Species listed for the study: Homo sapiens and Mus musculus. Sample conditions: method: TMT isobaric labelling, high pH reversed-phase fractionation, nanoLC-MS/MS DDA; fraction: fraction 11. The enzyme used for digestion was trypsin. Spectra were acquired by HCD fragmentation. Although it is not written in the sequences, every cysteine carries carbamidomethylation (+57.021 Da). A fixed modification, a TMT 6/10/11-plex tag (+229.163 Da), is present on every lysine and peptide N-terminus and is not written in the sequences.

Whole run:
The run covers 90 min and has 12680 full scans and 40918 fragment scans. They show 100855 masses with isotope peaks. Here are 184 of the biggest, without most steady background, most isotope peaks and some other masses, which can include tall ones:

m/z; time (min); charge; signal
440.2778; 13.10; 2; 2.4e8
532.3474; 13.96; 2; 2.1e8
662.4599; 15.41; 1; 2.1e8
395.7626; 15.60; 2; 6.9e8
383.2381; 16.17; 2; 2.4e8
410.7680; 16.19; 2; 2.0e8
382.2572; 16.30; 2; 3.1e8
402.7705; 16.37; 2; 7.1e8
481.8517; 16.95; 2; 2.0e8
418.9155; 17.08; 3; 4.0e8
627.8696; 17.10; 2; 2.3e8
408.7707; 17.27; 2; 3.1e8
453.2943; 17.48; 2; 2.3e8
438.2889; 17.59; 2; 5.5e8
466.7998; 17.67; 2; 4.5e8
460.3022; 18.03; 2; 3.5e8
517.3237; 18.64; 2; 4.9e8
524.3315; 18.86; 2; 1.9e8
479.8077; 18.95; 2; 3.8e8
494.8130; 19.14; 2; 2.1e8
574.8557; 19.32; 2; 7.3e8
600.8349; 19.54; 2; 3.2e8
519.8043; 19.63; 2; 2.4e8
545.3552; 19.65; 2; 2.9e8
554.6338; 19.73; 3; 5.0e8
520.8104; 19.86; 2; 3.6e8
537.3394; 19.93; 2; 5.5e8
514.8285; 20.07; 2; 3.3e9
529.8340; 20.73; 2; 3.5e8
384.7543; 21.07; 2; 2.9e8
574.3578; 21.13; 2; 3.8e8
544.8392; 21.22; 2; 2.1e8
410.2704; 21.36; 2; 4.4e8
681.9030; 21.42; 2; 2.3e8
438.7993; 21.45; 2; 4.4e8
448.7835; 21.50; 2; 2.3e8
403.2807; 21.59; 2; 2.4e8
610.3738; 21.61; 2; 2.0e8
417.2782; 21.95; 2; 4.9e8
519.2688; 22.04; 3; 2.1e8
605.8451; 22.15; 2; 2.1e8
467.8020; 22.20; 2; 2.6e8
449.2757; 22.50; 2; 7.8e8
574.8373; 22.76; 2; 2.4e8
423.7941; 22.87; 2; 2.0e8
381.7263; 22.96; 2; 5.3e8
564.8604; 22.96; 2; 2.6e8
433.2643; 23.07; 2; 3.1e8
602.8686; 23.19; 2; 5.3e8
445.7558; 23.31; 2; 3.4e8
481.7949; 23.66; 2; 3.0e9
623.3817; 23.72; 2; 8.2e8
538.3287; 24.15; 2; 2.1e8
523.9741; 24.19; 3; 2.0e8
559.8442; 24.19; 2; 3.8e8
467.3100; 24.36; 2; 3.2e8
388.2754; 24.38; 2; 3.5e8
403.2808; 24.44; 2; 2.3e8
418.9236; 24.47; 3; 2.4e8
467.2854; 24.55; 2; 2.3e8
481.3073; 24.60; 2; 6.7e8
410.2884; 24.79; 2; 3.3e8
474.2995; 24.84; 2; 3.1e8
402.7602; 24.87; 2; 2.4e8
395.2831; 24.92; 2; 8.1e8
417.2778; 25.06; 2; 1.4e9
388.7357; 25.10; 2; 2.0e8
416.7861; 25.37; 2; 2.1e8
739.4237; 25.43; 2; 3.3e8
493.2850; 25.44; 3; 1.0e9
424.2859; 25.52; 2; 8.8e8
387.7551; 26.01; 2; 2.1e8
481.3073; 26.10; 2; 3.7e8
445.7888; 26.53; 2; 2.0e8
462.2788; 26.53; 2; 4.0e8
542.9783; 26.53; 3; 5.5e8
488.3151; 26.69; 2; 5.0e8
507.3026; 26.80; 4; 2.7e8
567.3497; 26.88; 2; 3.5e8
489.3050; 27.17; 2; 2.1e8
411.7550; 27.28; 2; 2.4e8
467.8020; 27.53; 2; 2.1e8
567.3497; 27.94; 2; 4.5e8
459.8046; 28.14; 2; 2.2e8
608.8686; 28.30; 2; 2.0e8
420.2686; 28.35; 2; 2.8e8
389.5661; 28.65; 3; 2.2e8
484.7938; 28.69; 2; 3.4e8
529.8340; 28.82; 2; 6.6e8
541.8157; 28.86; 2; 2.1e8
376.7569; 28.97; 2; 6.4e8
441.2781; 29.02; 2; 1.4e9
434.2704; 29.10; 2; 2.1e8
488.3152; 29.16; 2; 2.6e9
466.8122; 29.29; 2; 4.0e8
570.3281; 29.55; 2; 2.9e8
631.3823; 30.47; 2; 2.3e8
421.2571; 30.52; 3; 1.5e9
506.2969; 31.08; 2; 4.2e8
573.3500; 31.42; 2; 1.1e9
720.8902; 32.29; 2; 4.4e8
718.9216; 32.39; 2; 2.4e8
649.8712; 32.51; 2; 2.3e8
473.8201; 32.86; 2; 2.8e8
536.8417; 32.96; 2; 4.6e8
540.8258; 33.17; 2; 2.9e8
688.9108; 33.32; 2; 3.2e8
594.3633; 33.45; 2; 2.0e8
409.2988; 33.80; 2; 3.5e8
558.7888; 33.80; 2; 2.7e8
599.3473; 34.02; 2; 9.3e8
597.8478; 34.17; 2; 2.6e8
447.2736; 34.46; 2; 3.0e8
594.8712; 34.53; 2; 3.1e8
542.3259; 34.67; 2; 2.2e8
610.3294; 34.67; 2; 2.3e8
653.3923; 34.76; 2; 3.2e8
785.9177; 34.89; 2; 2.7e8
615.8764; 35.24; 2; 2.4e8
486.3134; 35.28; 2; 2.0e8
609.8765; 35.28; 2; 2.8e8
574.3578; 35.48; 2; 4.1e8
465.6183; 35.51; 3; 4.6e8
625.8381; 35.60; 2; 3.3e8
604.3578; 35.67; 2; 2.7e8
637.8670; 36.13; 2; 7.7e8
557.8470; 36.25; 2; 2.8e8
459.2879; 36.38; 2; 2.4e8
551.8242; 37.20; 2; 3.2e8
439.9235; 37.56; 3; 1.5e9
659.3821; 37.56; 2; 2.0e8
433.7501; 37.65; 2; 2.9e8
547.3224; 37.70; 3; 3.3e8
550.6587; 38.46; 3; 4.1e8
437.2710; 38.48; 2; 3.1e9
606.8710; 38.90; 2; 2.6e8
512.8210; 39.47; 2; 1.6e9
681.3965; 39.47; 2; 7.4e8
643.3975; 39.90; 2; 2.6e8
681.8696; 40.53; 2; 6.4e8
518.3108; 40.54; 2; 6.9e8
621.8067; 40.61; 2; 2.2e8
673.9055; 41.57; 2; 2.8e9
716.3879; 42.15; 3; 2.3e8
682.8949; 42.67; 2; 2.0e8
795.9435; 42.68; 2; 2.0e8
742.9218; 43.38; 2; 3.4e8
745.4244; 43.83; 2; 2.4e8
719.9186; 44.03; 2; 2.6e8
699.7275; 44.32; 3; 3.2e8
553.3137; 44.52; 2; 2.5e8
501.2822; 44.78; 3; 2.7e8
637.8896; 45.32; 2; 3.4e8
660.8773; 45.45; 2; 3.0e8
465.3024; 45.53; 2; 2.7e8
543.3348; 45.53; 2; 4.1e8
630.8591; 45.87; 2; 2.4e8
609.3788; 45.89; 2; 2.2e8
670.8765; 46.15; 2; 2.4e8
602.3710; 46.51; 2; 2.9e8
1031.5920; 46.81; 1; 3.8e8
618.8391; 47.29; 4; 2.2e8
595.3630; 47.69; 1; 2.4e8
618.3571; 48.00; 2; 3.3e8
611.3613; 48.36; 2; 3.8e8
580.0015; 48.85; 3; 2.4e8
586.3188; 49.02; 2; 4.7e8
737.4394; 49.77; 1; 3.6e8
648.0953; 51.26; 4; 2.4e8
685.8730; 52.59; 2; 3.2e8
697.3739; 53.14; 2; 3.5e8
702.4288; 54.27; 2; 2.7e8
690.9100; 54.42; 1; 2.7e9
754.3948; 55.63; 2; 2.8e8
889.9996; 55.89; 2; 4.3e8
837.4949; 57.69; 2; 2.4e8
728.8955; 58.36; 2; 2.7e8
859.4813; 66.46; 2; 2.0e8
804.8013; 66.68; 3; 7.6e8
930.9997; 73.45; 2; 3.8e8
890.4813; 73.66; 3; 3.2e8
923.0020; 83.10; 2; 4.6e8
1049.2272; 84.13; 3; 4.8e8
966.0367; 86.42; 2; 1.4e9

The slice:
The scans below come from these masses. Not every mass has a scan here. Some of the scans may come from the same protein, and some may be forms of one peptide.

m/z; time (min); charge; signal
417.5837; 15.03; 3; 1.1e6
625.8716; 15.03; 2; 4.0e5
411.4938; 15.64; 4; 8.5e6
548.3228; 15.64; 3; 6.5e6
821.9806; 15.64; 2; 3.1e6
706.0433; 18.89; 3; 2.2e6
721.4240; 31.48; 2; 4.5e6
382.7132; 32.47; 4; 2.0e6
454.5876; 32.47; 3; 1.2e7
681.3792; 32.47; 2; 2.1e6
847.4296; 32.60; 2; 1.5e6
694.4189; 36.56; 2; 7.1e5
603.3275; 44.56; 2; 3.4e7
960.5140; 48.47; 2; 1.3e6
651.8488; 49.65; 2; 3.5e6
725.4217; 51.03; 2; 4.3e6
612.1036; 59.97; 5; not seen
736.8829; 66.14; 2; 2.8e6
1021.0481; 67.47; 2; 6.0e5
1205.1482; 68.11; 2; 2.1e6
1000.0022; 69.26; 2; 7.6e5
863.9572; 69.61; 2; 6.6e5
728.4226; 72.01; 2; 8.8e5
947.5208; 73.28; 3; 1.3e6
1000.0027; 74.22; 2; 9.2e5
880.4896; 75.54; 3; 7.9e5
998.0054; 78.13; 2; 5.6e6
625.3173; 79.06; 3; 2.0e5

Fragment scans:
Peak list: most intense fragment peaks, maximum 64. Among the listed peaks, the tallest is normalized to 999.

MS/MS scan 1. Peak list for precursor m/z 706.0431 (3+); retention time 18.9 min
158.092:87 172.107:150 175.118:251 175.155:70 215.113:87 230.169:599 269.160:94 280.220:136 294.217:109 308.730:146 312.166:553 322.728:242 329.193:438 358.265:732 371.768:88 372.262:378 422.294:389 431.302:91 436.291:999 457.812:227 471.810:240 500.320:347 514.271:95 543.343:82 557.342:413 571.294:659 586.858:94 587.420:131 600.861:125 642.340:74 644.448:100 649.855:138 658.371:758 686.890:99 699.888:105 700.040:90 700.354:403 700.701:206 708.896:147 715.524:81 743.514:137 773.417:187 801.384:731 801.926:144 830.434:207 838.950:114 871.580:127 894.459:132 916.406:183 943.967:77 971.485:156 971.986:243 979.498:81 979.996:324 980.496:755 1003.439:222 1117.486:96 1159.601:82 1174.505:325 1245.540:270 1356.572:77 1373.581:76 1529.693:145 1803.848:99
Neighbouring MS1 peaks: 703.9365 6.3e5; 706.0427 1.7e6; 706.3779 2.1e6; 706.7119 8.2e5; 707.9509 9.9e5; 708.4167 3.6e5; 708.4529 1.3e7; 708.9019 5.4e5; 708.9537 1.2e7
Putative peptide: KGVQAGNSDTEGGQPGR
ID confidence: 0.99
From: Apoptotic chromatin condensation inducer in the nucleus (Acin1, Q9JIX8)
Fragment ions:
  175.118 y1
  329.193 y3
  514.271 y5
  571.294 y6
  801.384 y8
  916.406 y9
  1003.439 y10
  1117.486 y11
  1174.505 y12
  1245.540 y13
  1529.693 y16
  294.217 b1^2
  644.448 b2
  322.728 b2^2
  743.514 b3
  372.262 b3^2
  871.580 b4
  436.291 b4^2
  471.810 b5^2
  500.320 b6^2
  557.342 b7^2
  600.861 b8^2
  658.371 b9^2
  708.896 b10^2
  773.417 b11^2
  801.926 b12^2
  830.434 b13^2
  894.459 b14^2
  158.092 y1-17
  215.113 y2-17
  312.166 y3-17
  1356.572 y14-17
  649.855 b9-17^2
  699.888 b10-18^2
  715.524 a3
  700.040 parent-18^3
  230.169 cleaved tag

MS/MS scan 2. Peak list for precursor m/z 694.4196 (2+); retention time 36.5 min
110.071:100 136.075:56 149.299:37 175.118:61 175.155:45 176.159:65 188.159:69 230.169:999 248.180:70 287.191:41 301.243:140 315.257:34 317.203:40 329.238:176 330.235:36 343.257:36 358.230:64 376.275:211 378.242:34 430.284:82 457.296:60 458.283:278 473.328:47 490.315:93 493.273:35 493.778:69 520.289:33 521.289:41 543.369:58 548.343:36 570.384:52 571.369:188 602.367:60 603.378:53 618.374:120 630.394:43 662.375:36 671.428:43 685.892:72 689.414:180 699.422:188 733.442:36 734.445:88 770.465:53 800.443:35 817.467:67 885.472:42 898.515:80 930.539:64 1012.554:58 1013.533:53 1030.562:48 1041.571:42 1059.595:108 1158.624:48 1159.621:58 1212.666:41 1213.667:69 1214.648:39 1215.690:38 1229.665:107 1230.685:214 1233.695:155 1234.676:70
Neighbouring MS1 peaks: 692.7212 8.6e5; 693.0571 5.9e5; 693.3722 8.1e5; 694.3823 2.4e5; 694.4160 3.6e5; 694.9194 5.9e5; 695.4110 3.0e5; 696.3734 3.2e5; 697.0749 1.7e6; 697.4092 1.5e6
Putative peptide: VELQAQNK
ID confidence: 0.99
From: Centriole and centriolar satellite protein OFD1 (Ofd1, Q80Z25)
Fragment ions:
  376.275 y1
  490.315 y2
  618.374 y3
  689.414 y4
  817.467 y5
  930.539 y6
  1059.595 y7
  329.238 b1
  458.283 b2
  571.369 b3
  699.422 b4
  770.465 b5
  898.515 b6
  1012.554 b7
  800.443 y5-17
  1041.571 y7-18
  521.289 y7-18^2
  301.243 a1
  430.284 a2
  543.369 a3
  671.428 a4
  230.169 cleaved tag

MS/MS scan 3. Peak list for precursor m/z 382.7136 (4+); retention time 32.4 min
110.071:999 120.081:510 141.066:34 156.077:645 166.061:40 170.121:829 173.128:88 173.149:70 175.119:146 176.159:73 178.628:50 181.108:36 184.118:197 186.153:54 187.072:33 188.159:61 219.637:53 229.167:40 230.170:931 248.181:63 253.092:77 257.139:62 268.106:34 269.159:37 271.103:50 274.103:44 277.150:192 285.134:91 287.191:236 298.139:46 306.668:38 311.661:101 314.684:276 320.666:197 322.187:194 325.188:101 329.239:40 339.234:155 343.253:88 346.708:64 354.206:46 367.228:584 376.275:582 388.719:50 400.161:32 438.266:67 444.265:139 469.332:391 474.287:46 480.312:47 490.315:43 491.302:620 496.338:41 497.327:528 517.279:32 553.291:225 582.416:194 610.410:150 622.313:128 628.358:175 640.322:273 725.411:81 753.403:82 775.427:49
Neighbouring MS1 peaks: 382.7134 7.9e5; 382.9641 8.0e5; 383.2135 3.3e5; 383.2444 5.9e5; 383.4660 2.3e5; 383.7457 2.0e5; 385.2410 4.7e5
Putative peptide: HADSLFHDK
ID confidence: 0.99
From: Anaphase-promoting complex subunit 7 (Anapc7, Q9WVM3)
Fragment ions:
  376.275 y1
  491.302 y2
  628.358 y3
  314.684 y3^2
  775.427 y4
  367.228 b1
  184.118 b1^2
  438.266 b2
  219.637 b2^2
  553.291 b3
  277.150 b3^2
  640.322 b4
  320.666 b4^2
  753.403 b5
  622.313 b4-18
  311.661 b4-18^2
  339.234 a1
  725.411 a5
  187.072 internal-AD
  253.092 internal-HD
  257.139 internal-FH-28
  274.103 internal-ADS
  285.134 internal-FH
  400.161 internal-FHD
  110.071 immonium H
  120.081 immonium F
  230.170 cleaved tag

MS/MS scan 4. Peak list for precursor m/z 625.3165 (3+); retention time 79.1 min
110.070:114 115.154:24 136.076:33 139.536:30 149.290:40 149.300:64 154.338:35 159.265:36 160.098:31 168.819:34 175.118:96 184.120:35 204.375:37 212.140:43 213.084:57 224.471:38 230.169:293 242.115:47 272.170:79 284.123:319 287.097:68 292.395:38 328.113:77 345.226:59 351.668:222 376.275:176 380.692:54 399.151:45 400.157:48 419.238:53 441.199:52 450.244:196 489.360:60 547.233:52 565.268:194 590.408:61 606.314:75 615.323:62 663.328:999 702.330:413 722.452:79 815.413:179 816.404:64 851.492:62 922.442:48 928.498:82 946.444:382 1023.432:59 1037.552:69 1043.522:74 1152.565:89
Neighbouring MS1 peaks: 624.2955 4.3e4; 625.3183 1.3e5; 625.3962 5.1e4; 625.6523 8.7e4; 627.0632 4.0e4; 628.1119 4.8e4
Putative peptide: FGGGDPADIIHDFQR
ID confidence: 0.99
From: Integral membrane protein 2C (Itm2c, Q91VK4)
Fragment ions:
  175.118 y1
  450.244 y3
  565.268 y4
  702.330 y5
  351.668 y5^2
  815.413 y6
  928.498 y7
  1043.522 y8
  606.314 y10^2
  663.328 b5
  946.444 b8
  213.084 internal-DP
  284.123 internal-DPA
  287.097 internal-GGGD
  399.151 internal-DPAD
  110.070 immonium H
  230.169 cleaved tag

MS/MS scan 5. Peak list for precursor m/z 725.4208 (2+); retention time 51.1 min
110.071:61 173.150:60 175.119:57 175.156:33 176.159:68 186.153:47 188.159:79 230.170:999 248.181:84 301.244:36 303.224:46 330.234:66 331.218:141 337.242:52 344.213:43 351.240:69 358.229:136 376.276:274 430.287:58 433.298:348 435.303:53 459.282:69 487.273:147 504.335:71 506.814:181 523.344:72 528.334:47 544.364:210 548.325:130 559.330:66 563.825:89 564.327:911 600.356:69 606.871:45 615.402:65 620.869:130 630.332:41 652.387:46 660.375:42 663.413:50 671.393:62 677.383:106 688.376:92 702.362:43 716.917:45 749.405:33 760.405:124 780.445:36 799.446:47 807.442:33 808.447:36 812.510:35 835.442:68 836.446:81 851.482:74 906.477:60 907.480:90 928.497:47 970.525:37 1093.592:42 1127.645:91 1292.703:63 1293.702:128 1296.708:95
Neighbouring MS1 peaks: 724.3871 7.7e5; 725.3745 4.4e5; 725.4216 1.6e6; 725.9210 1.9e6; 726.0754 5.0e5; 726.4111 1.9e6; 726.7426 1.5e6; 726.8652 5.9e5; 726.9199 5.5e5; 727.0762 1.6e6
Putative peptide: TVEEFAPAK
ID confidence: 0.99
From: Apoptotic chromatin condensation inducer in the nucleus (Acin1, Q9JIX8)
Fragment ions:
  376.276 y1
  544.364 y3
  615.402 y4
  331.218 b1
  430.287 b2
  559.330 b3
  688.376 b4
  835.442 b5
  906.477 b6
  303.224 a1
  660.375 a4
  807.442 a5
  230.170 cleaved tag

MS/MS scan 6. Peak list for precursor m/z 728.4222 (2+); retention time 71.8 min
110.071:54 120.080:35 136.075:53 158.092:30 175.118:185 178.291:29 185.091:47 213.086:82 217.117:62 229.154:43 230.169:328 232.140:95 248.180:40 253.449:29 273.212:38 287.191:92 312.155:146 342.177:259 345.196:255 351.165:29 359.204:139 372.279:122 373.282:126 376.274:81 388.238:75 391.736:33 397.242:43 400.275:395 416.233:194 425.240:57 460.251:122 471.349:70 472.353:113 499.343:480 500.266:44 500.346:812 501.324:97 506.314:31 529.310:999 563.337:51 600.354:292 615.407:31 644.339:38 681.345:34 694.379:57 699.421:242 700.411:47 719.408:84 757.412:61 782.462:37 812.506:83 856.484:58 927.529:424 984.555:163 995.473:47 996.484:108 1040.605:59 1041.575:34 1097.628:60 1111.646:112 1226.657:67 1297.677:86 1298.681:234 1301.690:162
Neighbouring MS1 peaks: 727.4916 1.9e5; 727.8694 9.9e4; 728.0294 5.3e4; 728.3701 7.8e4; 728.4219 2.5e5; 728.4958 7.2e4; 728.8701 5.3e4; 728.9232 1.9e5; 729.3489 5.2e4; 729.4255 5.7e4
Putative peptide: DAIAVLDGIPSR
ID confidence: 0.99
From: Anaphase-promoting complex subunit 7 (Anapc7, Q9WVM3)
Fragment ions:
  175.118 y1
  359.204 y3
  644.339 y6
  757.412 y7
  856.484 y8
  1040.605 y10
  1111.646 y11
  345.196 b1
  416.233 b2
  529.310 b3
  600.354 b4
  699.421 b5
  812.506 b6
  927.529 b7
  984.555 b8
  1097.628 b9
  158.092 y1-17
  342.177 y3-17
  388.238 a2
  501.324 a3
  719.408 parent-18^2
  185.091 internal-PS
  230.169 cleaved tag

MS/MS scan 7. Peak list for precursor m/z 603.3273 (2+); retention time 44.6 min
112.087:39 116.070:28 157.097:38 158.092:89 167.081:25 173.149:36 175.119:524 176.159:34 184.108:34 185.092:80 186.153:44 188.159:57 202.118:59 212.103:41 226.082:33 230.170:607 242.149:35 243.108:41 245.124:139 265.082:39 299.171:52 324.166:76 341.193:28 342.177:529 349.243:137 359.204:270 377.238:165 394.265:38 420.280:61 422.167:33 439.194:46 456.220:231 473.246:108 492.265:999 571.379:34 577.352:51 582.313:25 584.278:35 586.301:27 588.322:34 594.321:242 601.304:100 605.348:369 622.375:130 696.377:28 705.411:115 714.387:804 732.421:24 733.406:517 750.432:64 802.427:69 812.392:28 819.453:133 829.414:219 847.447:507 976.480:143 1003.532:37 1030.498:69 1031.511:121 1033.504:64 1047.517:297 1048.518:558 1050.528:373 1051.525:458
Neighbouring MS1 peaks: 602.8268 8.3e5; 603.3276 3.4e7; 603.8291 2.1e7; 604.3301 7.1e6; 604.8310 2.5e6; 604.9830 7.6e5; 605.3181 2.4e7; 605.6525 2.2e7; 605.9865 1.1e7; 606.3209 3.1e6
Putative peptide: FDLQNPSR
ID confidence: 0.99
From: SWI/SNF complex subunit SMARCC1 (Smarcc1, P97496)
Fragment ions:
  175.119 y1
  359.204 y3
  473.246 y4
  601.304 y5
  714.387 y6
  829.414 y7
  377.238 b1
  492.265 b2
  605.348 b3
  733.406 b4
  847.447 b5
  158.092 y1-17
  245.124 y2-17
  341.193 y3-18
  342.177 y3-17
  456.220 y4-17
  584.278 y5-17
  696.377 y6-18
  812.392 y7-17
  349.243 a1
  577.352 a3
  705.411 a4
  819.453 a5
  594.321 parent-18^2
  157.097 internal-PS-28
  167.081 internal-PS-18
  184.108 internal-NP-28
  185.092 internal-PS
  212.103 internal-NP
  242.149 internal-LQ
  243.108 internal-QN
  112.087 immonium R-17
  230.170 cleaved tag

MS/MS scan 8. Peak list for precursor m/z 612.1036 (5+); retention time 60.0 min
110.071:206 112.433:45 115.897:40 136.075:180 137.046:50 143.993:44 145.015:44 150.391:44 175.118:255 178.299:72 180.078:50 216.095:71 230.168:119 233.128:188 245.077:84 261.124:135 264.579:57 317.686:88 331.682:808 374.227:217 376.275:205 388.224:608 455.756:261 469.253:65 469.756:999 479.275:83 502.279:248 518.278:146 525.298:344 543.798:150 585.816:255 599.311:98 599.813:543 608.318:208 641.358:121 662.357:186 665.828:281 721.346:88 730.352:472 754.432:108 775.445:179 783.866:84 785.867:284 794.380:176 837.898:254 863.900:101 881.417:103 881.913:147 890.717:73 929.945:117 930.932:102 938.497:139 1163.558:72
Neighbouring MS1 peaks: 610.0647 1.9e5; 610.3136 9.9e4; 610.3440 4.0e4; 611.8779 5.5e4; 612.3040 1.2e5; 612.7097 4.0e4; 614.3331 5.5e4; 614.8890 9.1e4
Putative peptide: ASHHIYPYPSSQEDEEWLRPVMR
ID confidence: 0.99
From: SWI/SNF complex subunit SMARCC1 (Smarcc1, P97496)
Fragment ions:
  175.118 y1
  502.279 y4
  479.275 y7^2
  543.798 y8^2
  608.318 y9^2
  665.828 y10^2
  730.352 y11^2
  794.380 y12^2
  837.898 y13^2
  881.417 y14^2
  929.945 y15^2
  525.298 b3
  662.357 b4
  331.682 b4^2
  775.445 b5
  388.224 b5^2
  938.497 b6
  469.756 b6^2
  518.278 b7^2
  599.813 b8^2
  641.358 y5-17
  754.432 y6-17
  599.311 y9-18^2
  721.346 y11-18^2
  785.867 y12-17^2
  233.128 internal-YP-28
  245.077 internal-ED
  261.124 internal-YP
  110.071 immonium H
  136.075 immonium Y
  230.168 cleaved tag
  881.913 y14^2 M+1

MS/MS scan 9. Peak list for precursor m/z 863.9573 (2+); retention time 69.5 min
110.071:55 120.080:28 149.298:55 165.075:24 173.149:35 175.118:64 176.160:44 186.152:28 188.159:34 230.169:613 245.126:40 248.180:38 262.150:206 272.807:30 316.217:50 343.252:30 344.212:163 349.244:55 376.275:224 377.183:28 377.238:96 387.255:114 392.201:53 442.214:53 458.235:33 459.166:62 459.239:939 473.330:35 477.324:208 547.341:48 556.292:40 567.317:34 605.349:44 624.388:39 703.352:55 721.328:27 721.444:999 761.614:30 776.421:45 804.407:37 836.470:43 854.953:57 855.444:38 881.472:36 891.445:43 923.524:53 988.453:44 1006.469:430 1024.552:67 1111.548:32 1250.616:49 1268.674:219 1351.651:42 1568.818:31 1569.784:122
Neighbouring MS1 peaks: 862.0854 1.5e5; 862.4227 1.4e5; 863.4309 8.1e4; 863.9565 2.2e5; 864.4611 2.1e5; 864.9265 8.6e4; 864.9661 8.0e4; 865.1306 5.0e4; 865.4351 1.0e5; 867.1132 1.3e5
Putative peptide: NDPFTSDPFTK
ID confidence: 0.99
From: Epidermal growth factor receptor substrate 15-like 1 (Eps15l1, Q60902)
Fragment ions:
  376.275 y1
  477.324 y2
  624.388 y3
  721.444 y4
  836.470 y5
  1024.552 y7
  1268.674 y9
  344.212 b1
  459.239 b2
  556.292 b3
  703.352 b4
  804.407 b5
  891.445 b6
  1006.469 b7
  1351.651 b10
  442.214 b2-17
  988.453 b7-18
  316.217 a1
  854.953 parent-18^2
  855.444 parent-17^2
  245.126 internal-PF
  120.080 immonium F
  230.169 cleaved tag

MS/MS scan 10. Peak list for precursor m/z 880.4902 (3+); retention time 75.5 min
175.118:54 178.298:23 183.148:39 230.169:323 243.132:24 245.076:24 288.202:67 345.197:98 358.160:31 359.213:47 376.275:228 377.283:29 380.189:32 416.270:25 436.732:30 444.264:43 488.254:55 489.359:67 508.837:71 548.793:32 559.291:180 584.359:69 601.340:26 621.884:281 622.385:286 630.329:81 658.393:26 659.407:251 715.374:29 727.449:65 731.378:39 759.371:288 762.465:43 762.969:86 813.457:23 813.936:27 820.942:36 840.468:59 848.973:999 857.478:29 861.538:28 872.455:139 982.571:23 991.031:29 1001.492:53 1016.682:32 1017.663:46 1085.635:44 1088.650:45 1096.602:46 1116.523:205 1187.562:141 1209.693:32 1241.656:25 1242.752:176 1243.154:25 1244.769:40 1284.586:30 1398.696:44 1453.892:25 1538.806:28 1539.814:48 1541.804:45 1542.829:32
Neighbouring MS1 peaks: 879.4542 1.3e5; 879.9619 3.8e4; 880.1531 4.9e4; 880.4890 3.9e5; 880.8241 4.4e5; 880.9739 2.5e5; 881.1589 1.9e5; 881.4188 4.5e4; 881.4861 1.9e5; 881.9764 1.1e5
Putative peptide: DVDAEIEDAPIPEKPWK
ID confidence: 0.99
From: SWI/SNF complex subunit SMARCC1 (Smarcc1, P97496)
Fragment ions:
  376.275 y1
  659.407 y3
  508.837 y4^2
  1242.752 y6
  621.884 y6^2
  762.465 y9^2
  345.197 b1
  444.264 b2
  559.291 b3
  630.329 b4
  759.371 b5
  872.455 b6
  1001.492 b7
  1116.523 b8
  1187.562 b9
  991.031 b14^2
  416.270 a2
  731.378 a5
  243.132 internal-EI
  245.076 internal-ED
  358.160 internal-IED
  584.359 internal-PEK
  230.169 cleaved tag
  622.385 y6^2 M+1

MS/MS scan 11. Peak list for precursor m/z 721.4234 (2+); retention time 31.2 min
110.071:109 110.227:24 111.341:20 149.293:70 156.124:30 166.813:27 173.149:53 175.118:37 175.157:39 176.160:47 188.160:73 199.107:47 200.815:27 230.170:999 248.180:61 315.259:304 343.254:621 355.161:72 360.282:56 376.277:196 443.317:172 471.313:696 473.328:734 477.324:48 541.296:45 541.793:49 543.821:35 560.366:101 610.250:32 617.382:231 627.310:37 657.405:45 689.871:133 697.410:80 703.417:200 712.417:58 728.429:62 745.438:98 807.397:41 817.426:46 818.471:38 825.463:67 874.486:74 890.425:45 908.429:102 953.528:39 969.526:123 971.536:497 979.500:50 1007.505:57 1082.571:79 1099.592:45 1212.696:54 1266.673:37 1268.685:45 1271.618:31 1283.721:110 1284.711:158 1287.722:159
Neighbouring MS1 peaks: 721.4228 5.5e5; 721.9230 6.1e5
Putative peptide: LQPEQGSPK
ID confidence: 0.99
From: Apoptotic chromatin condensation inducer in the nucleus (Acin1, Q9JIX8)
Fragment ions:
  376.277 y1
  473.328 y2
  560.366 y3
  617.382 y4
  745.438 y5
  874.486 y6
  971.536 y7
  1099.592 y8
  343.254 b1
  471.313 b2
  697.410 b4
  825.463 b5
  969.526 b7
  953.528 y7-18
  1082.571 y8-17
  541.296 y8-18^2
  541.793 y8-17^2
  315.259 a1
  443.317 a2
  712.417 parent-18^2
  355.161 internal-QPE
  230.170 cleaved tag

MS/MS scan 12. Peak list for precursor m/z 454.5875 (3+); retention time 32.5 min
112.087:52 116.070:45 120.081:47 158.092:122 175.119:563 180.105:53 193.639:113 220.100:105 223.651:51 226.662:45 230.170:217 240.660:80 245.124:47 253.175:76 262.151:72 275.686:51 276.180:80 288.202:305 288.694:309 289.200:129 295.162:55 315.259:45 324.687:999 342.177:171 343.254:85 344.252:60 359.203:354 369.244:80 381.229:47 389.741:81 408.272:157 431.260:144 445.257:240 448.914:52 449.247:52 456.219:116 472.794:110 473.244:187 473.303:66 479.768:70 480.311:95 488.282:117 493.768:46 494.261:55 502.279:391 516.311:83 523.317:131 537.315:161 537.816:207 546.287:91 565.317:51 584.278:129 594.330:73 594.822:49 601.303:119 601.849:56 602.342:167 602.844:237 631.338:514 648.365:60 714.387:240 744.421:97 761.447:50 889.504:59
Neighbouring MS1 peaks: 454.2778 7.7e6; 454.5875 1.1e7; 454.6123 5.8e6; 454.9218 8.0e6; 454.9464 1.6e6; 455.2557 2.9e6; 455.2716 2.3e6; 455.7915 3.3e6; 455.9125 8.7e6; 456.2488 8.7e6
Compared with scan 7, the neutral mass is about 156.10 Da heavier. Recurring here: scan 7's y1, y3, y4, y5 and y6. Shifted by that mass: that scan's b2 to 648.365 (b3 here), b3 to 761.447 (b4 here), b4 to 889.504 (b5 here).
Putative peptide: RFDLQNPSR
ID confidence: 0.99
From: SWI/SNF complex subunit SMARCC1 (Smarcc1, P97496)
Fragment ions:
  175.119 y1
  262.151 y2
  359.203 y3
  180.105 y3^2
  473.244 y4
  601.303 y5
  714.387 y6
  193.639 b1^2
  648.365 b3
  324.687 b3^2
  761.447 b4
  381.229 b4^2
  889.504 b5
  445.257 b5^2
  502.279 b6^2
  158.092 y1-17
  245.124 y2-17
  342.177 y3-17
  456.219 y4-17
  584.278 y5-17
  516.311 b2-17
  631.338 b3-17
  744.421 b4-17
  493.768 b6-17^2
  448.914 parent-17^3
  112.087 immonium R-17
  120.081 immonium F
  230.170 cleaved tag
  449.247 parent-17^3 M+1

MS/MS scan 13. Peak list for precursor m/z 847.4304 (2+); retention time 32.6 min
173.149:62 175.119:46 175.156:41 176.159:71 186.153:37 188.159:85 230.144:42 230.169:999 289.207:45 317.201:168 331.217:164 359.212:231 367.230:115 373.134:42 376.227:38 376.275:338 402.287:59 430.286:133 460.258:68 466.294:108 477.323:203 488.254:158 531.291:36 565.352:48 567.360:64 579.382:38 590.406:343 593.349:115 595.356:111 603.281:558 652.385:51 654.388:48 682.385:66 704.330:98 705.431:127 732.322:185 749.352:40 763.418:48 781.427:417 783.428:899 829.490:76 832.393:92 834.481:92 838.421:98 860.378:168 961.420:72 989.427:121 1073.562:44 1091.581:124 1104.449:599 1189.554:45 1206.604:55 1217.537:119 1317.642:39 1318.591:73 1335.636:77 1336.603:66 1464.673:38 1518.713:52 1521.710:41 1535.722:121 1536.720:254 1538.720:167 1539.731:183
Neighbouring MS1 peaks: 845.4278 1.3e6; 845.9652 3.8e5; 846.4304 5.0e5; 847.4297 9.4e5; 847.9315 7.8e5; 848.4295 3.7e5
Putative peptide: EEDEQEDLTK
ID confidence: 0.99
From: SWI/SNF complex subunit SMARCC1 (Smarcc1, P97496)
Fragment ions:
  376.275 y1
  477.323 y2
  590.406 y3
  705.431 y4
  834.481 y5
  1091.581 y7
  1206.604 y8
  1335.636 y9
  359.212 b1
  488.254 b2
  603.281 b3
  732.322 b4
  860.378 b5
  989.427 b6
  1104.449 b7
  1217.537 b8
  1318.591 b9
  1073.562 y7-18
  1317.642 y9-18
  331.217 a1
  460.258 a2
  704.330 a4
  838.421 parent-18^2
  373.134 internal-DEQ
  230.169 cleaved tag

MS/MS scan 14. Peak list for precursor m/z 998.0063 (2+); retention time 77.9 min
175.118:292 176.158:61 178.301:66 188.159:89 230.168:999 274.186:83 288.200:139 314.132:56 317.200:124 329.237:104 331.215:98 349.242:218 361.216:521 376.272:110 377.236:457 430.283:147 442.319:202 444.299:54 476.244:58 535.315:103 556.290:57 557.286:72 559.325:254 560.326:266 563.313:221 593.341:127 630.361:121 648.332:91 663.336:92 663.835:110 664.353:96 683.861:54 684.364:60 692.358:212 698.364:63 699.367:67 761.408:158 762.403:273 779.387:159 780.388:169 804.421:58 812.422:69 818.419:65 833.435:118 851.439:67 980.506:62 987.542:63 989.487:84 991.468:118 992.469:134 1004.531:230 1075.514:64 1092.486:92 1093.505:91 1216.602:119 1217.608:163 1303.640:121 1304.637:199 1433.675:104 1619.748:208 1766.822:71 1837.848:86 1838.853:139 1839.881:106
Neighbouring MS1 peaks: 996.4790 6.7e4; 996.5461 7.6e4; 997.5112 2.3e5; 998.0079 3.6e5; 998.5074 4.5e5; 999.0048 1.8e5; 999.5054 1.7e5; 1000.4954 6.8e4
Putative peptide: FWESPDTVSQLDSVR
ID confidence: 0.99
From: SWI/SNF complex subunit SMARCC1 (Smarcc1, P97496)
Fragment ions:
  175.118 y1
  274.186 y2
  361.216 y3
  476.244 y4
  804.421 y7
  1004.531 y9
  1216.602 y11
  1303.640 y12
  377.236 b1
  563.313 b2
  692.358 b3
  779.387 b4
  991.468 b6
  699.367 y6-18
  349.242 a1
  535.315 a2
  989.487 parent-17^2
  314.132 internal-ESP
  230.168 cleaved tag
  992.469 b6 M+1
  1217.608 y11 M+1

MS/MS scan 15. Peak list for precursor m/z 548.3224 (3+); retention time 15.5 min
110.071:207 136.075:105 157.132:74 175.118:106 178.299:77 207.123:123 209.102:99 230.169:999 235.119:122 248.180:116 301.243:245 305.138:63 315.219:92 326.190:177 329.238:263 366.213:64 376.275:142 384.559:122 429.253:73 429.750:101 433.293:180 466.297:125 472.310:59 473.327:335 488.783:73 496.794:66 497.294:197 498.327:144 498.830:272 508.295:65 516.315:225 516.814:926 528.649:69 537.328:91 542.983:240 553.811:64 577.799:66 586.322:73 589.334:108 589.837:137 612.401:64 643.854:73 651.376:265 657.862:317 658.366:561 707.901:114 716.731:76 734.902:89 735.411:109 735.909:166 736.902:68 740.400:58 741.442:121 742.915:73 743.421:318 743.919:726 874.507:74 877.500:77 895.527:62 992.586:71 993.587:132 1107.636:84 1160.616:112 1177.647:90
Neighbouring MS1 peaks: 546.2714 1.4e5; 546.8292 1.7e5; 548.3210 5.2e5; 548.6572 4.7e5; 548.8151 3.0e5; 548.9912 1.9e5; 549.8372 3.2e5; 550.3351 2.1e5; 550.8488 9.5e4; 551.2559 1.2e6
Putative peptide: VHANPHERPK
ID confidence: 0.99
From: Apoptotic chromatin condensation inducer in the nucleus (Acin1, Q9JIX8)
Fragment ions:
  376.275 y1
  473.327 y2
  315.219 y3^2
  895.527 y5
  992.586 y6
  496.794 y6^2
  553.811 y7^2
  1177.647 y8
  589.334 y8^2
  657.862 y9^2
  329.238 b1
  466.297 b2
  537.328 b3
  651.376 b4
  326.190 b4^2
  612.401 y3-17
  741.442 y4-17
  301.243 a1
  110.071 immonium H
  230.169 cleaved tag
  589.837 y8^2 M+1

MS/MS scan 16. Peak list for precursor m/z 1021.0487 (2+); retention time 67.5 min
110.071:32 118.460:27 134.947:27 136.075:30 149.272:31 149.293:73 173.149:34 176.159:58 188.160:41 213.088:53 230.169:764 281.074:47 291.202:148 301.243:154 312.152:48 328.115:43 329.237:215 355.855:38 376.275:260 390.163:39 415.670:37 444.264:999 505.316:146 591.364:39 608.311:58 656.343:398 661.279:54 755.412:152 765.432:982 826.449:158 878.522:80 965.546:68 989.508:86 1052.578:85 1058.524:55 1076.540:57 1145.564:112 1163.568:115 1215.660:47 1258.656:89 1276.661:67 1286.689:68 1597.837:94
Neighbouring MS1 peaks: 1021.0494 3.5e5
Putative peptide: VDPDVAYSSIPYEK
ID confidence: 0.99
From: Leukotriene A-4 hydrolase (Lta4h, P24527)
Fragment ions:
  376.275 y1
  505.316 y2
  765.432 y4
  878.522 y5
  965.546 y6
  1052.578 y7
  1286.689 y9
  1597.837 y12
  329.237 b1
  444.264 b2
  656.343 b4
  755.412 b5
  826.449 b6
  989.508 b7
  1076.540 b8
  1163.568 b9
  1276.661 b10
  1058.524 b8-18
  1145.564 b9-18
  1258.656 b10-18
  301.243 a1
  213.088 internal-DP
  312.152 internal-PDV
  328.115 internal-DPD
  390.163 internal-PYE
  136.075 immonium Y
  230.169 cleaved tag

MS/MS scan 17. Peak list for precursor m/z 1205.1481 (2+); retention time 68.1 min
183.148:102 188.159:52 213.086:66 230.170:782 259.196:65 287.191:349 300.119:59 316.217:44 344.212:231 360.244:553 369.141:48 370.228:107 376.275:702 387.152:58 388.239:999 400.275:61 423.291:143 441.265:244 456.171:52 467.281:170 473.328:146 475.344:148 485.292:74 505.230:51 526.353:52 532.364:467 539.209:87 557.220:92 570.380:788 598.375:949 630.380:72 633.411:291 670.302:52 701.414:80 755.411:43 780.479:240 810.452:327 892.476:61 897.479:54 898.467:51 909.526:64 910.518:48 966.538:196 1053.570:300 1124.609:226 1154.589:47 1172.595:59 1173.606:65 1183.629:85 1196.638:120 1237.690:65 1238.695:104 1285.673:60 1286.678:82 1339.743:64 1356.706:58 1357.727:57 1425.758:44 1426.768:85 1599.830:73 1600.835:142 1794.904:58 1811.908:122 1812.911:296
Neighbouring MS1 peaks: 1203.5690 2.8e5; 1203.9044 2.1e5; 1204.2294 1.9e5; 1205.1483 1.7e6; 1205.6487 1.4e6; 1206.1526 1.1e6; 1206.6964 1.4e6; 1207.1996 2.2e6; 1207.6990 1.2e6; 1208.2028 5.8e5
Putative peptide: GTPIPDSSSTLASGEFTGVK
ID confidence: 0.99
From: Epidermal growth factor receptor substrate 15-like 1 (Eps15l1, Q60902)
Fragment ions:
  376.275 y1
  475.344 y2
  532.364 y3
  633.411 y4
  780.479 y5
  909.526 y6
  966.538 y7
  1053.570 y8
  1124.609 y9
  1237.690 y10
  1425.758 y12
  1599.830 y14
  1811.908 y16
  287.191 b1
  388.239 b2
  485.292 b3
  598.375 b4
  810.452 b6
  897.479 b7
  1172.595 b10
  1285.673 b11
  1356.706 b12
  1794.904 y16-17
  370.228 b2-18
  467.281 b3-18
  1154.589 b10-18
  259.196 a1
  360.244 a2
  570.380 a4
  1196.638 parent-17^2
  213.086 internal-PD
  300.119 internal-PDS
  387.152 internal-PDSS
  230.170 cleaved tag
  1173.606 b10 M+1
  1286.678 b11 M+1

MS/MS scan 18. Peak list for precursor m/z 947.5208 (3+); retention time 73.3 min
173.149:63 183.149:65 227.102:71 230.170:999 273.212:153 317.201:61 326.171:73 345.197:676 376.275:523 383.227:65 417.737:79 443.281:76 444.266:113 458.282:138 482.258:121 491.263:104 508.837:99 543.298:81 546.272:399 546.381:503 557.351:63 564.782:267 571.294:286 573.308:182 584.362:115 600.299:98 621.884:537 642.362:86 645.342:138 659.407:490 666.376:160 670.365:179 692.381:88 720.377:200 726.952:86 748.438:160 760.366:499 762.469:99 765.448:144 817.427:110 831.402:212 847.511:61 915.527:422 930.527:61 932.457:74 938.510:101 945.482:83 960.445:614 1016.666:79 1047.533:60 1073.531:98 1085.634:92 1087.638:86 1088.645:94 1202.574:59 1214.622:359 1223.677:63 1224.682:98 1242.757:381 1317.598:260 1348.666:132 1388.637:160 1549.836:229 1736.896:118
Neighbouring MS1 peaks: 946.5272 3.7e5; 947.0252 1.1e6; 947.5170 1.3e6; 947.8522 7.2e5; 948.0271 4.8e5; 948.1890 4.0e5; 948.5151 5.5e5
Against scan 10, the neutral mass is about 201.09 Da heavier. The peaks in common include that scan's y1, y3, y4^2, y6, y6^2 and y9^2. Shifted by that mass: that scan's b2 to 645.342 (b4 here), b3 to 760.366 (b5 here), b4 to 831.402 (b6 here), b5 to 960.445 (b7 here), b6 to 1073.531 (b8 here).
Putative peptide: SNDVDAEIEDAPIPEKPWK
ID confidence: 0.90
From: SWI/SNF complex subunit SMARCC1 (Smarcc1, P97496)
Fragment ions:
  376.275 y1
  659.407 y3
  1016.666 y4
  508.837 y4^2
  1242.757 y6
  621.884 y6^2
  726.952 y8^2
  762.469 y9^2
  317.201 b1
  546.272 b3
  645.342 b4
  760.366 b5
  831.402 b6
  960.445 b7
  1073.531 b8
  1202.574 b9
  1317.598 b10
  1388.637 b11
  932.457 a7
  584.362 internal-PEK
  230.170 cleaved tag

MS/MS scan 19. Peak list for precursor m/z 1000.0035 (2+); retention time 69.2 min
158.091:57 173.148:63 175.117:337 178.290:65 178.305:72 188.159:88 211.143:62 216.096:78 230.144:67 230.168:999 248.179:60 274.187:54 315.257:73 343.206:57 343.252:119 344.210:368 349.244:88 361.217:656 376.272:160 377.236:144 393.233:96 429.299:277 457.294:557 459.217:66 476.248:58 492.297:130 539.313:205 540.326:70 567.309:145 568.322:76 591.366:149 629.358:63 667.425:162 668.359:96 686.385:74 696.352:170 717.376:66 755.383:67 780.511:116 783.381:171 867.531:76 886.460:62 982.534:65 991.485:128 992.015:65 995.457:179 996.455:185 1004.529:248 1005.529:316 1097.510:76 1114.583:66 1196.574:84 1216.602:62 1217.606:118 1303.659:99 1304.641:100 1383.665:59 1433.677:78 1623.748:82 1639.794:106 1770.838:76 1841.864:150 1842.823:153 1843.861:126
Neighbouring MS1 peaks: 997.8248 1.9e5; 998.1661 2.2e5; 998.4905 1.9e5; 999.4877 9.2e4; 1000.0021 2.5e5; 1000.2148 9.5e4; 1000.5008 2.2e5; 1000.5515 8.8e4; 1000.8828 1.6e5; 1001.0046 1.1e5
Against scan 14, the neutral mass is about 3.99 Da heavier. Recurring here: that scan's b1, y1, y2, y3, y4, y9, y11 and y12. Moved by the same mass: scan 14's b2 to 567.309, b3 to 696.352, b4 to 783.381, b6 to 995.457.
Putative peptide: FW[+3.9949]ESPDTVSQLDSVR
ID confidence: 0.90
From: SWI/SNF complex subunit SMARCC1 (Smarcc1, P97496)
Fragment ions:
  175.117 y1
  274.187 y2
  361.217 y3
  476.248 y4
  717.376 y6
  1004.529 y9
  1216.602 y11
  1303.659 y12
  377.236 b1
  567.309 b2
  696.352 b3
  783.381 b4
  995.457 b6
  158.091 y1-17
  343.206 y3-18
  459.217 y4-17
  886.460 y8-17
  349.244 a1
  539.313 a2
  668.359 a3
  755.383 a4
  991.485 parent-17^2
  230.168 cleaved tag
  996.455 b6 M+1

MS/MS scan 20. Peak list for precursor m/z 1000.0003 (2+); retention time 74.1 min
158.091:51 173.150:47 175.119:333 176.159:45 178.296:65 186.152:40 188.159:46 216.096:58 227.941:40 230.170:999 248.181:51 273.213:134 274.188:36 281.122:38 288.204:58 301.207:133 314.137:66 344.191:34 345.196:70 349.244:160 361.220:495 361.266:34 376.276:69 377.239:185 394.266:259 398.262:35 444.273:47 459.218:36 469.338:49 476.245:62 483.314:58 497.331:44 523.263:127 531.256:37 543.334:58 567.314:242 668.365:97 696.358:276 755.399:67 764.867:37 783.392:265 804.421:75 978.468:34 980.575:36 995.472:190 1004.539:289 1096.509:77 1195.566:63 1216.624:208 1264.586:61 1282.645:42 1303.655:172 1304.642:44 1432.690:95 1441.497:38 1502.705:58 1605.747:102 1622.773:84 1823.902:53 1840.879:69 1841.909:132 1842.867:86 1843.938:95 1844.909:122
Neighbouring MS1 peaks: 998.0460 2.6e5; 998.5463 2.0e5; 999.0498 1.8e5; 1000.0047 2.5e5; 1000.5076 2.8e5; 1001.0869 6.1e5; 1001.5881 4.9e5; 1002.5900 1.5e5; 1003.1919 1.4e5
The same precursor as scan 19, but 5 min later. Shared peaks include that scan's b6, y1, y2, y3, y4, y9, y11 and y12.
Putative peptide: FW[+3.9949]ESPDTVSQLDSVR
ID confidence: 0.90
From: SWI/SNF complex subunit SMARCC1 (Smarcc1, P97496)
Fragment ions:
  175.119 y1
  274.188 y2
  361.220 y3
  476.245 y4
  804.421 y7
  1004.539 y9
  1216.624 y11
  1303.655 y12
  1432.690 y13
  1622.773 y14
  377.239 b1
  567.314 b2
  696.358 b3
  783.392 b4
  995.472 b6
  1096.509 b7
  1195.566 b8
  158.091 y1-17
  344.191 y3-17
  459.218 y4-17
  1605.747 y14-17
  1264.586 b9-18
  349.244 a1
  668.365 a3
  755.399 a4
  216.096 internal-SQ
  314.137 internal-ESP
  230.170 cleaved tag

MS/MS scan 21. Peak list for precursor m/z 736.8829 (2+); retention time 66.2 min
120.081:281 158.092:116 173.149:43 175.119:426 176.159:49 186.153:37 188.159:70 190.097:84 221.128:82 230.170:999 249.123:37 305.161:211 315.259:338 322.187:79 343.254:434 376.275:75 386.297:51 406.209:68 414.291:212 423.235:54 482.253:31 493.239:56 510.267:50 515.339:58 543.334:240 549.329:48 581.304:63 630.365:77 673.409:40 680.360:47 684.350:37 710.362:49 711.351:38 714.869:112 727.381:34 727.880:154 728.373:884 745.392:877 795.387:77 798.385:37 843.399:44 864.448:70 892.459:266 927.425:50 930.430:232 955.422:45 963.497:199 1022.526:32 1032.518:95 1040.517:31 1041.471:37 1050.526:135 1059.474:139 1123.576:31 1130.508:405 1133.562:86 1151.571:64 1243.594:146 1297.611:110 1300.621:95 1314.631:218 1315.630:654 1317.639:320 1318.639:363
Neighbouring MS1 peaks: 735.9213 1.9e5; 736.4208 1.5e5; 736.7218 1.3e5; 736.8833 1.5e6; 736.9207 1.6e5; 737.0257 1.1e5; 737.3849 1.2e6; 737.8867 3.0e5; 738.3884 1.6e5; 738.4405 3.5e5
Putative peptide: LAESDFASTFR
ID confidence: 0.99
From: COP9 signalosome complex subunit 7a (Cops7a, Q9CZ04)
Fragment ions:
  175.119 y1
  322.187 y2
  423.235 y3
  510.267 y4
  581.304 y5
  728.373 y6
  843.399 y7
  930.430 y8
  1059.474 y9
  1130.508 y10
  343.254 b1
  414.291 b2
  543.334 b3
  630.365 b4
  745.392 b5
  892.459 b6
  963.497 b7
  1050.526 b8
  1151.571 b9
  158.092 y1-17
  305.161 y2-17
  406.209 y3-17
  493.239 y4-17
  710.362 y6-18
  711.351 y6-17
  1041.471 y9-18
  727.381 b5-18
  1032.518 b8-18
  1133.562 b9-18
  315.259 a1
  386.297 a2
  515.339 a3
  1123.576 a9
  727.880 parent-18^2
  221.128 internal-TF-28
  249.123 internal-TF
  120.081 immonium F
  230.170 cleaved tag

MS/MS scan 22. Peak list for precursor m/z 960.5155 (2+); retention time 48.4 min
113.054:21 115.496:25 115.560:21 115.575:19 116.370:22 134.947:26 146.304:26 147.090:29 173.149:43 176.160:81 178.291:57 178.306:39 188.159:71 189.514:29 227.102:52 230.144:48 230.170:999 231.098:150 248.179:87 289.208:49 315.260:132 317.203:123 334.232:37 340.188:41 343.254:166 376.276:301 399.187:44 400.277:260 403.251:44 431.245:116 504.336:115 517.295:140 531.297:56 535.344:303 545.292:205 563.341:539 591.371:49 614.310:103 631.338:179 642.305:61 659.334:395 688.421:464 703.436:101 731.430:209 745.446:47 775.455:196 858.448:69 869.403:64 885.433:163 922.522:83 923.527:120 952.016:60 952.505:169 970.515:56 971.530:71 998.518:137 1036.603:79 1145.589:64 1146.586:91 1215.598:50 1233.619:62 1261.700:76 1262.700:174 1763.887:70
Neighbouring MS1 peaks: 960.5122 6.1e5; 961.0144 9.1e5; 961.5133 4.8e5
Putative peptide: SNNNPELFSPSQK
ID confidence: 0.99
From: Anaphase-promoting complex subunit 7 (Anapc7, Q9WVM3)
Fragment ions:
  376.276 y1
  504.336 y2
  591.371 y3
  688.421 y4
  775.455 y5
  922.522 y6
  1261.700 y9
  317.203 b1
  431.245 b2
  545.292 b3
  659.334 b4
  885.433 b6
  998.518 b7
  1145.589 b8
  642.305 b4-17
  1215.598 b9-17
  289.208 a1
  403.251 a2
  517.295 a3
  631.338 a4
  970.515 a7
  952.016 parent-17^2
  340.188 internal-PEL
  230.170 cleaved tag
  1146.586 b8 M+1

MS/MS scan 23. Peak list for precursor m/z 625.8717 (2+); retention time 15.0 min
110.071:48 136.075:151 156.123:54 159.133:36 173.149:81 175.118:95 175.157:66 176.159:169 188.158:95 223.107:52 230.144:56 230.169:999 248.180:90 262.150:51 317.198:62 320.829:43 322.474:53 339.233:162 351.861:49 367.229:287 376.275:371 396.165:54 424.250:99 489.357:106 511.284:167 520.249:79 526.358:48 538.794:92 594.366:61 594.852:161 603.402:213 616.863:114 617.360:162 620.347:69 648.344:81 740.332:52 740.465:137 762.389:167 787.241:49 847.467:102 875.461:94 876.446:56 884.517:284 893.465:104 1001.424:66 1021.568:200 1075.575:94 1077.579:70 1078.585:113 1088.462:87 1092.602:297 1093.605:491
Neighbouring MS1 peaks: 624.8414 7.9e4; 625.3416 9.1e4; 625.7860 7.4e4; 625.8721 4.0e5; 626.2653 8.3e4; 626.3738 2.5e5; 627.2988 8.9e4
Putative peptide: HGSHNIK
ID confidence: 0.99
From: Transmembrane protein 60 (Tmem60, Q8K174)
Fragment ions:
  376.275 y1
  489.357 y2
  603.402 y3
  740.465 y4
  884.517 y6
  367.229 b1
  424.250 b2
  511.284 b3
  648.344 b4
  762.389 b5
  875.461 b6
  339.233 a1
  620.347 a4
  616.863 parent-18^2
  617.360 parent-17^2
  396.165 internal-GSHN
  110.071 immonium H
  230.169 cleaved tag

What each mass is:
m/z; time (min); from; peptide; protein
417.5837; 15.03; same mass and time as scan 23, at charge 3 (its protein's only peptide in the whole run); HGSHNIK; Tmem60 (rests on one peptide)
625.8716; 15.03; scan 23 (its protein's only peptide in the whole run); HGSHNIK; Tmem60 (rests on one peptide)
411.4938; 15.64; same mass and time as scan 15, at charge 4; VHANPHERPK; Acin1
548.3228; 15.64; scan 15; VHANPHERPK; Acin1
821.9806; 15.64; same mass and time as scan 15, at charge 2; VHANPHERPK; Acin1
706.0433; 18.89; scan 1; KGVQAGNSDTEGGQPGR; Acin1
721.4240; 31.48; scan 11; LQPEQGSPK; Acin1
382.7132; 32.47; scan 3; HADSLFHDK; Anapc7
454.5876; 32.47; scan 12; RFDLQNPSR; Smarcc1
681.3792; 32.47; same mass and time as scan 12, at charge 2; RFDLQNPSR; Smarcc1
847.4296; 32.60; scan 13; EEDEQEDLTK; Smarcc1
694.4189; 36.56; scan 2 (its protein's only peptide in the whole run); VELQAQNK; Ofd1 (rests on one peptide)
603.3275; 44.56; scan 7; FDLQNPSR; Smarcc1
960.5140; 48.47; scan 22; SNNNPELFSPSQK; Anapc7
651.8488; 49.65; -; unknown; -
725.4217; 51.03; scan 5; TVEEFAPAK; Acin1
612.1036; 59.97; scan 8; ASHHIYPYPSSQEDEEWLRPVMR; Smarcc1
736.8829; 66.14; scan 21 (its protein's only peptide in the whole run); LAESDFASTFR; Cops7a (rests on one peptide)
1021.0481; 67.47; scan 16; VDPDVAYSSIPYEK; Lta4h
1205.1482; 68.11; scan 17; GTPIPDSSSTLASGEFTGVK; Eps15l1
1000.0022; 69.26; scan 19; FW[+3.9949]ESPDTVSQLDSVR; Smarcc1
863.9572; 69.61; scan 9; NDPFTSDPFTK; Eps15l1
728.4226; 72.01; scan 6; DAIAVLDGIPSR; Anapc7
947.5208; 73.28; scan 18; SNDVDAEIEDAPIPEKPWK; Smarcc1
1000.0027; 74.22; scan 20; FW[+3.9949]ESPDTVSQLDSVR; Smarcc1
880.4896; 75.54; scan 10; DVDAEIEDAPIPEKPWK; Smarcc1
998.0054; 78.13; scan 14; FWESPDTVSQLDSVR; Smarcc1
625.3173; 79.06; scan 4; FGGGDPADIIHDFQR; Itm2c

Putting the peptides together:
- Scans 1, 5, 11 and 15: 4 peptides of Apoptotic chromatin condensation inducer in the nucleus (Acin1, Q9JIX8). These scans cover residues 532-540, 619-628, 723-731 and 831-847 of its 1338 residues.
- Scans 3, 6 and 22: 3 peptides of Anaphase-promoting complex subunit 7 (Anapc7, Q9WVM3). These scans cover residues 30-42, 49-57 and 120-131 of its 565 residues.
- Scans 7, 8, 10, 12, 13, 14, 18, 19 and 20: 7 peptides of SWI/SNF complex subunit SMARCC1 (Smarcc1, P97496). These scans cover residues 41-55, 135-143, 201-223, 245-263 and 359-368 of its 1104 residues.
- Scans 9 and 17: 2 peptides of Epidermal growth factor receptor substrate 15-like 1 (Eps15l1, Q60902). These scans cover residues 363-382 and 682-692 of its 907 residues.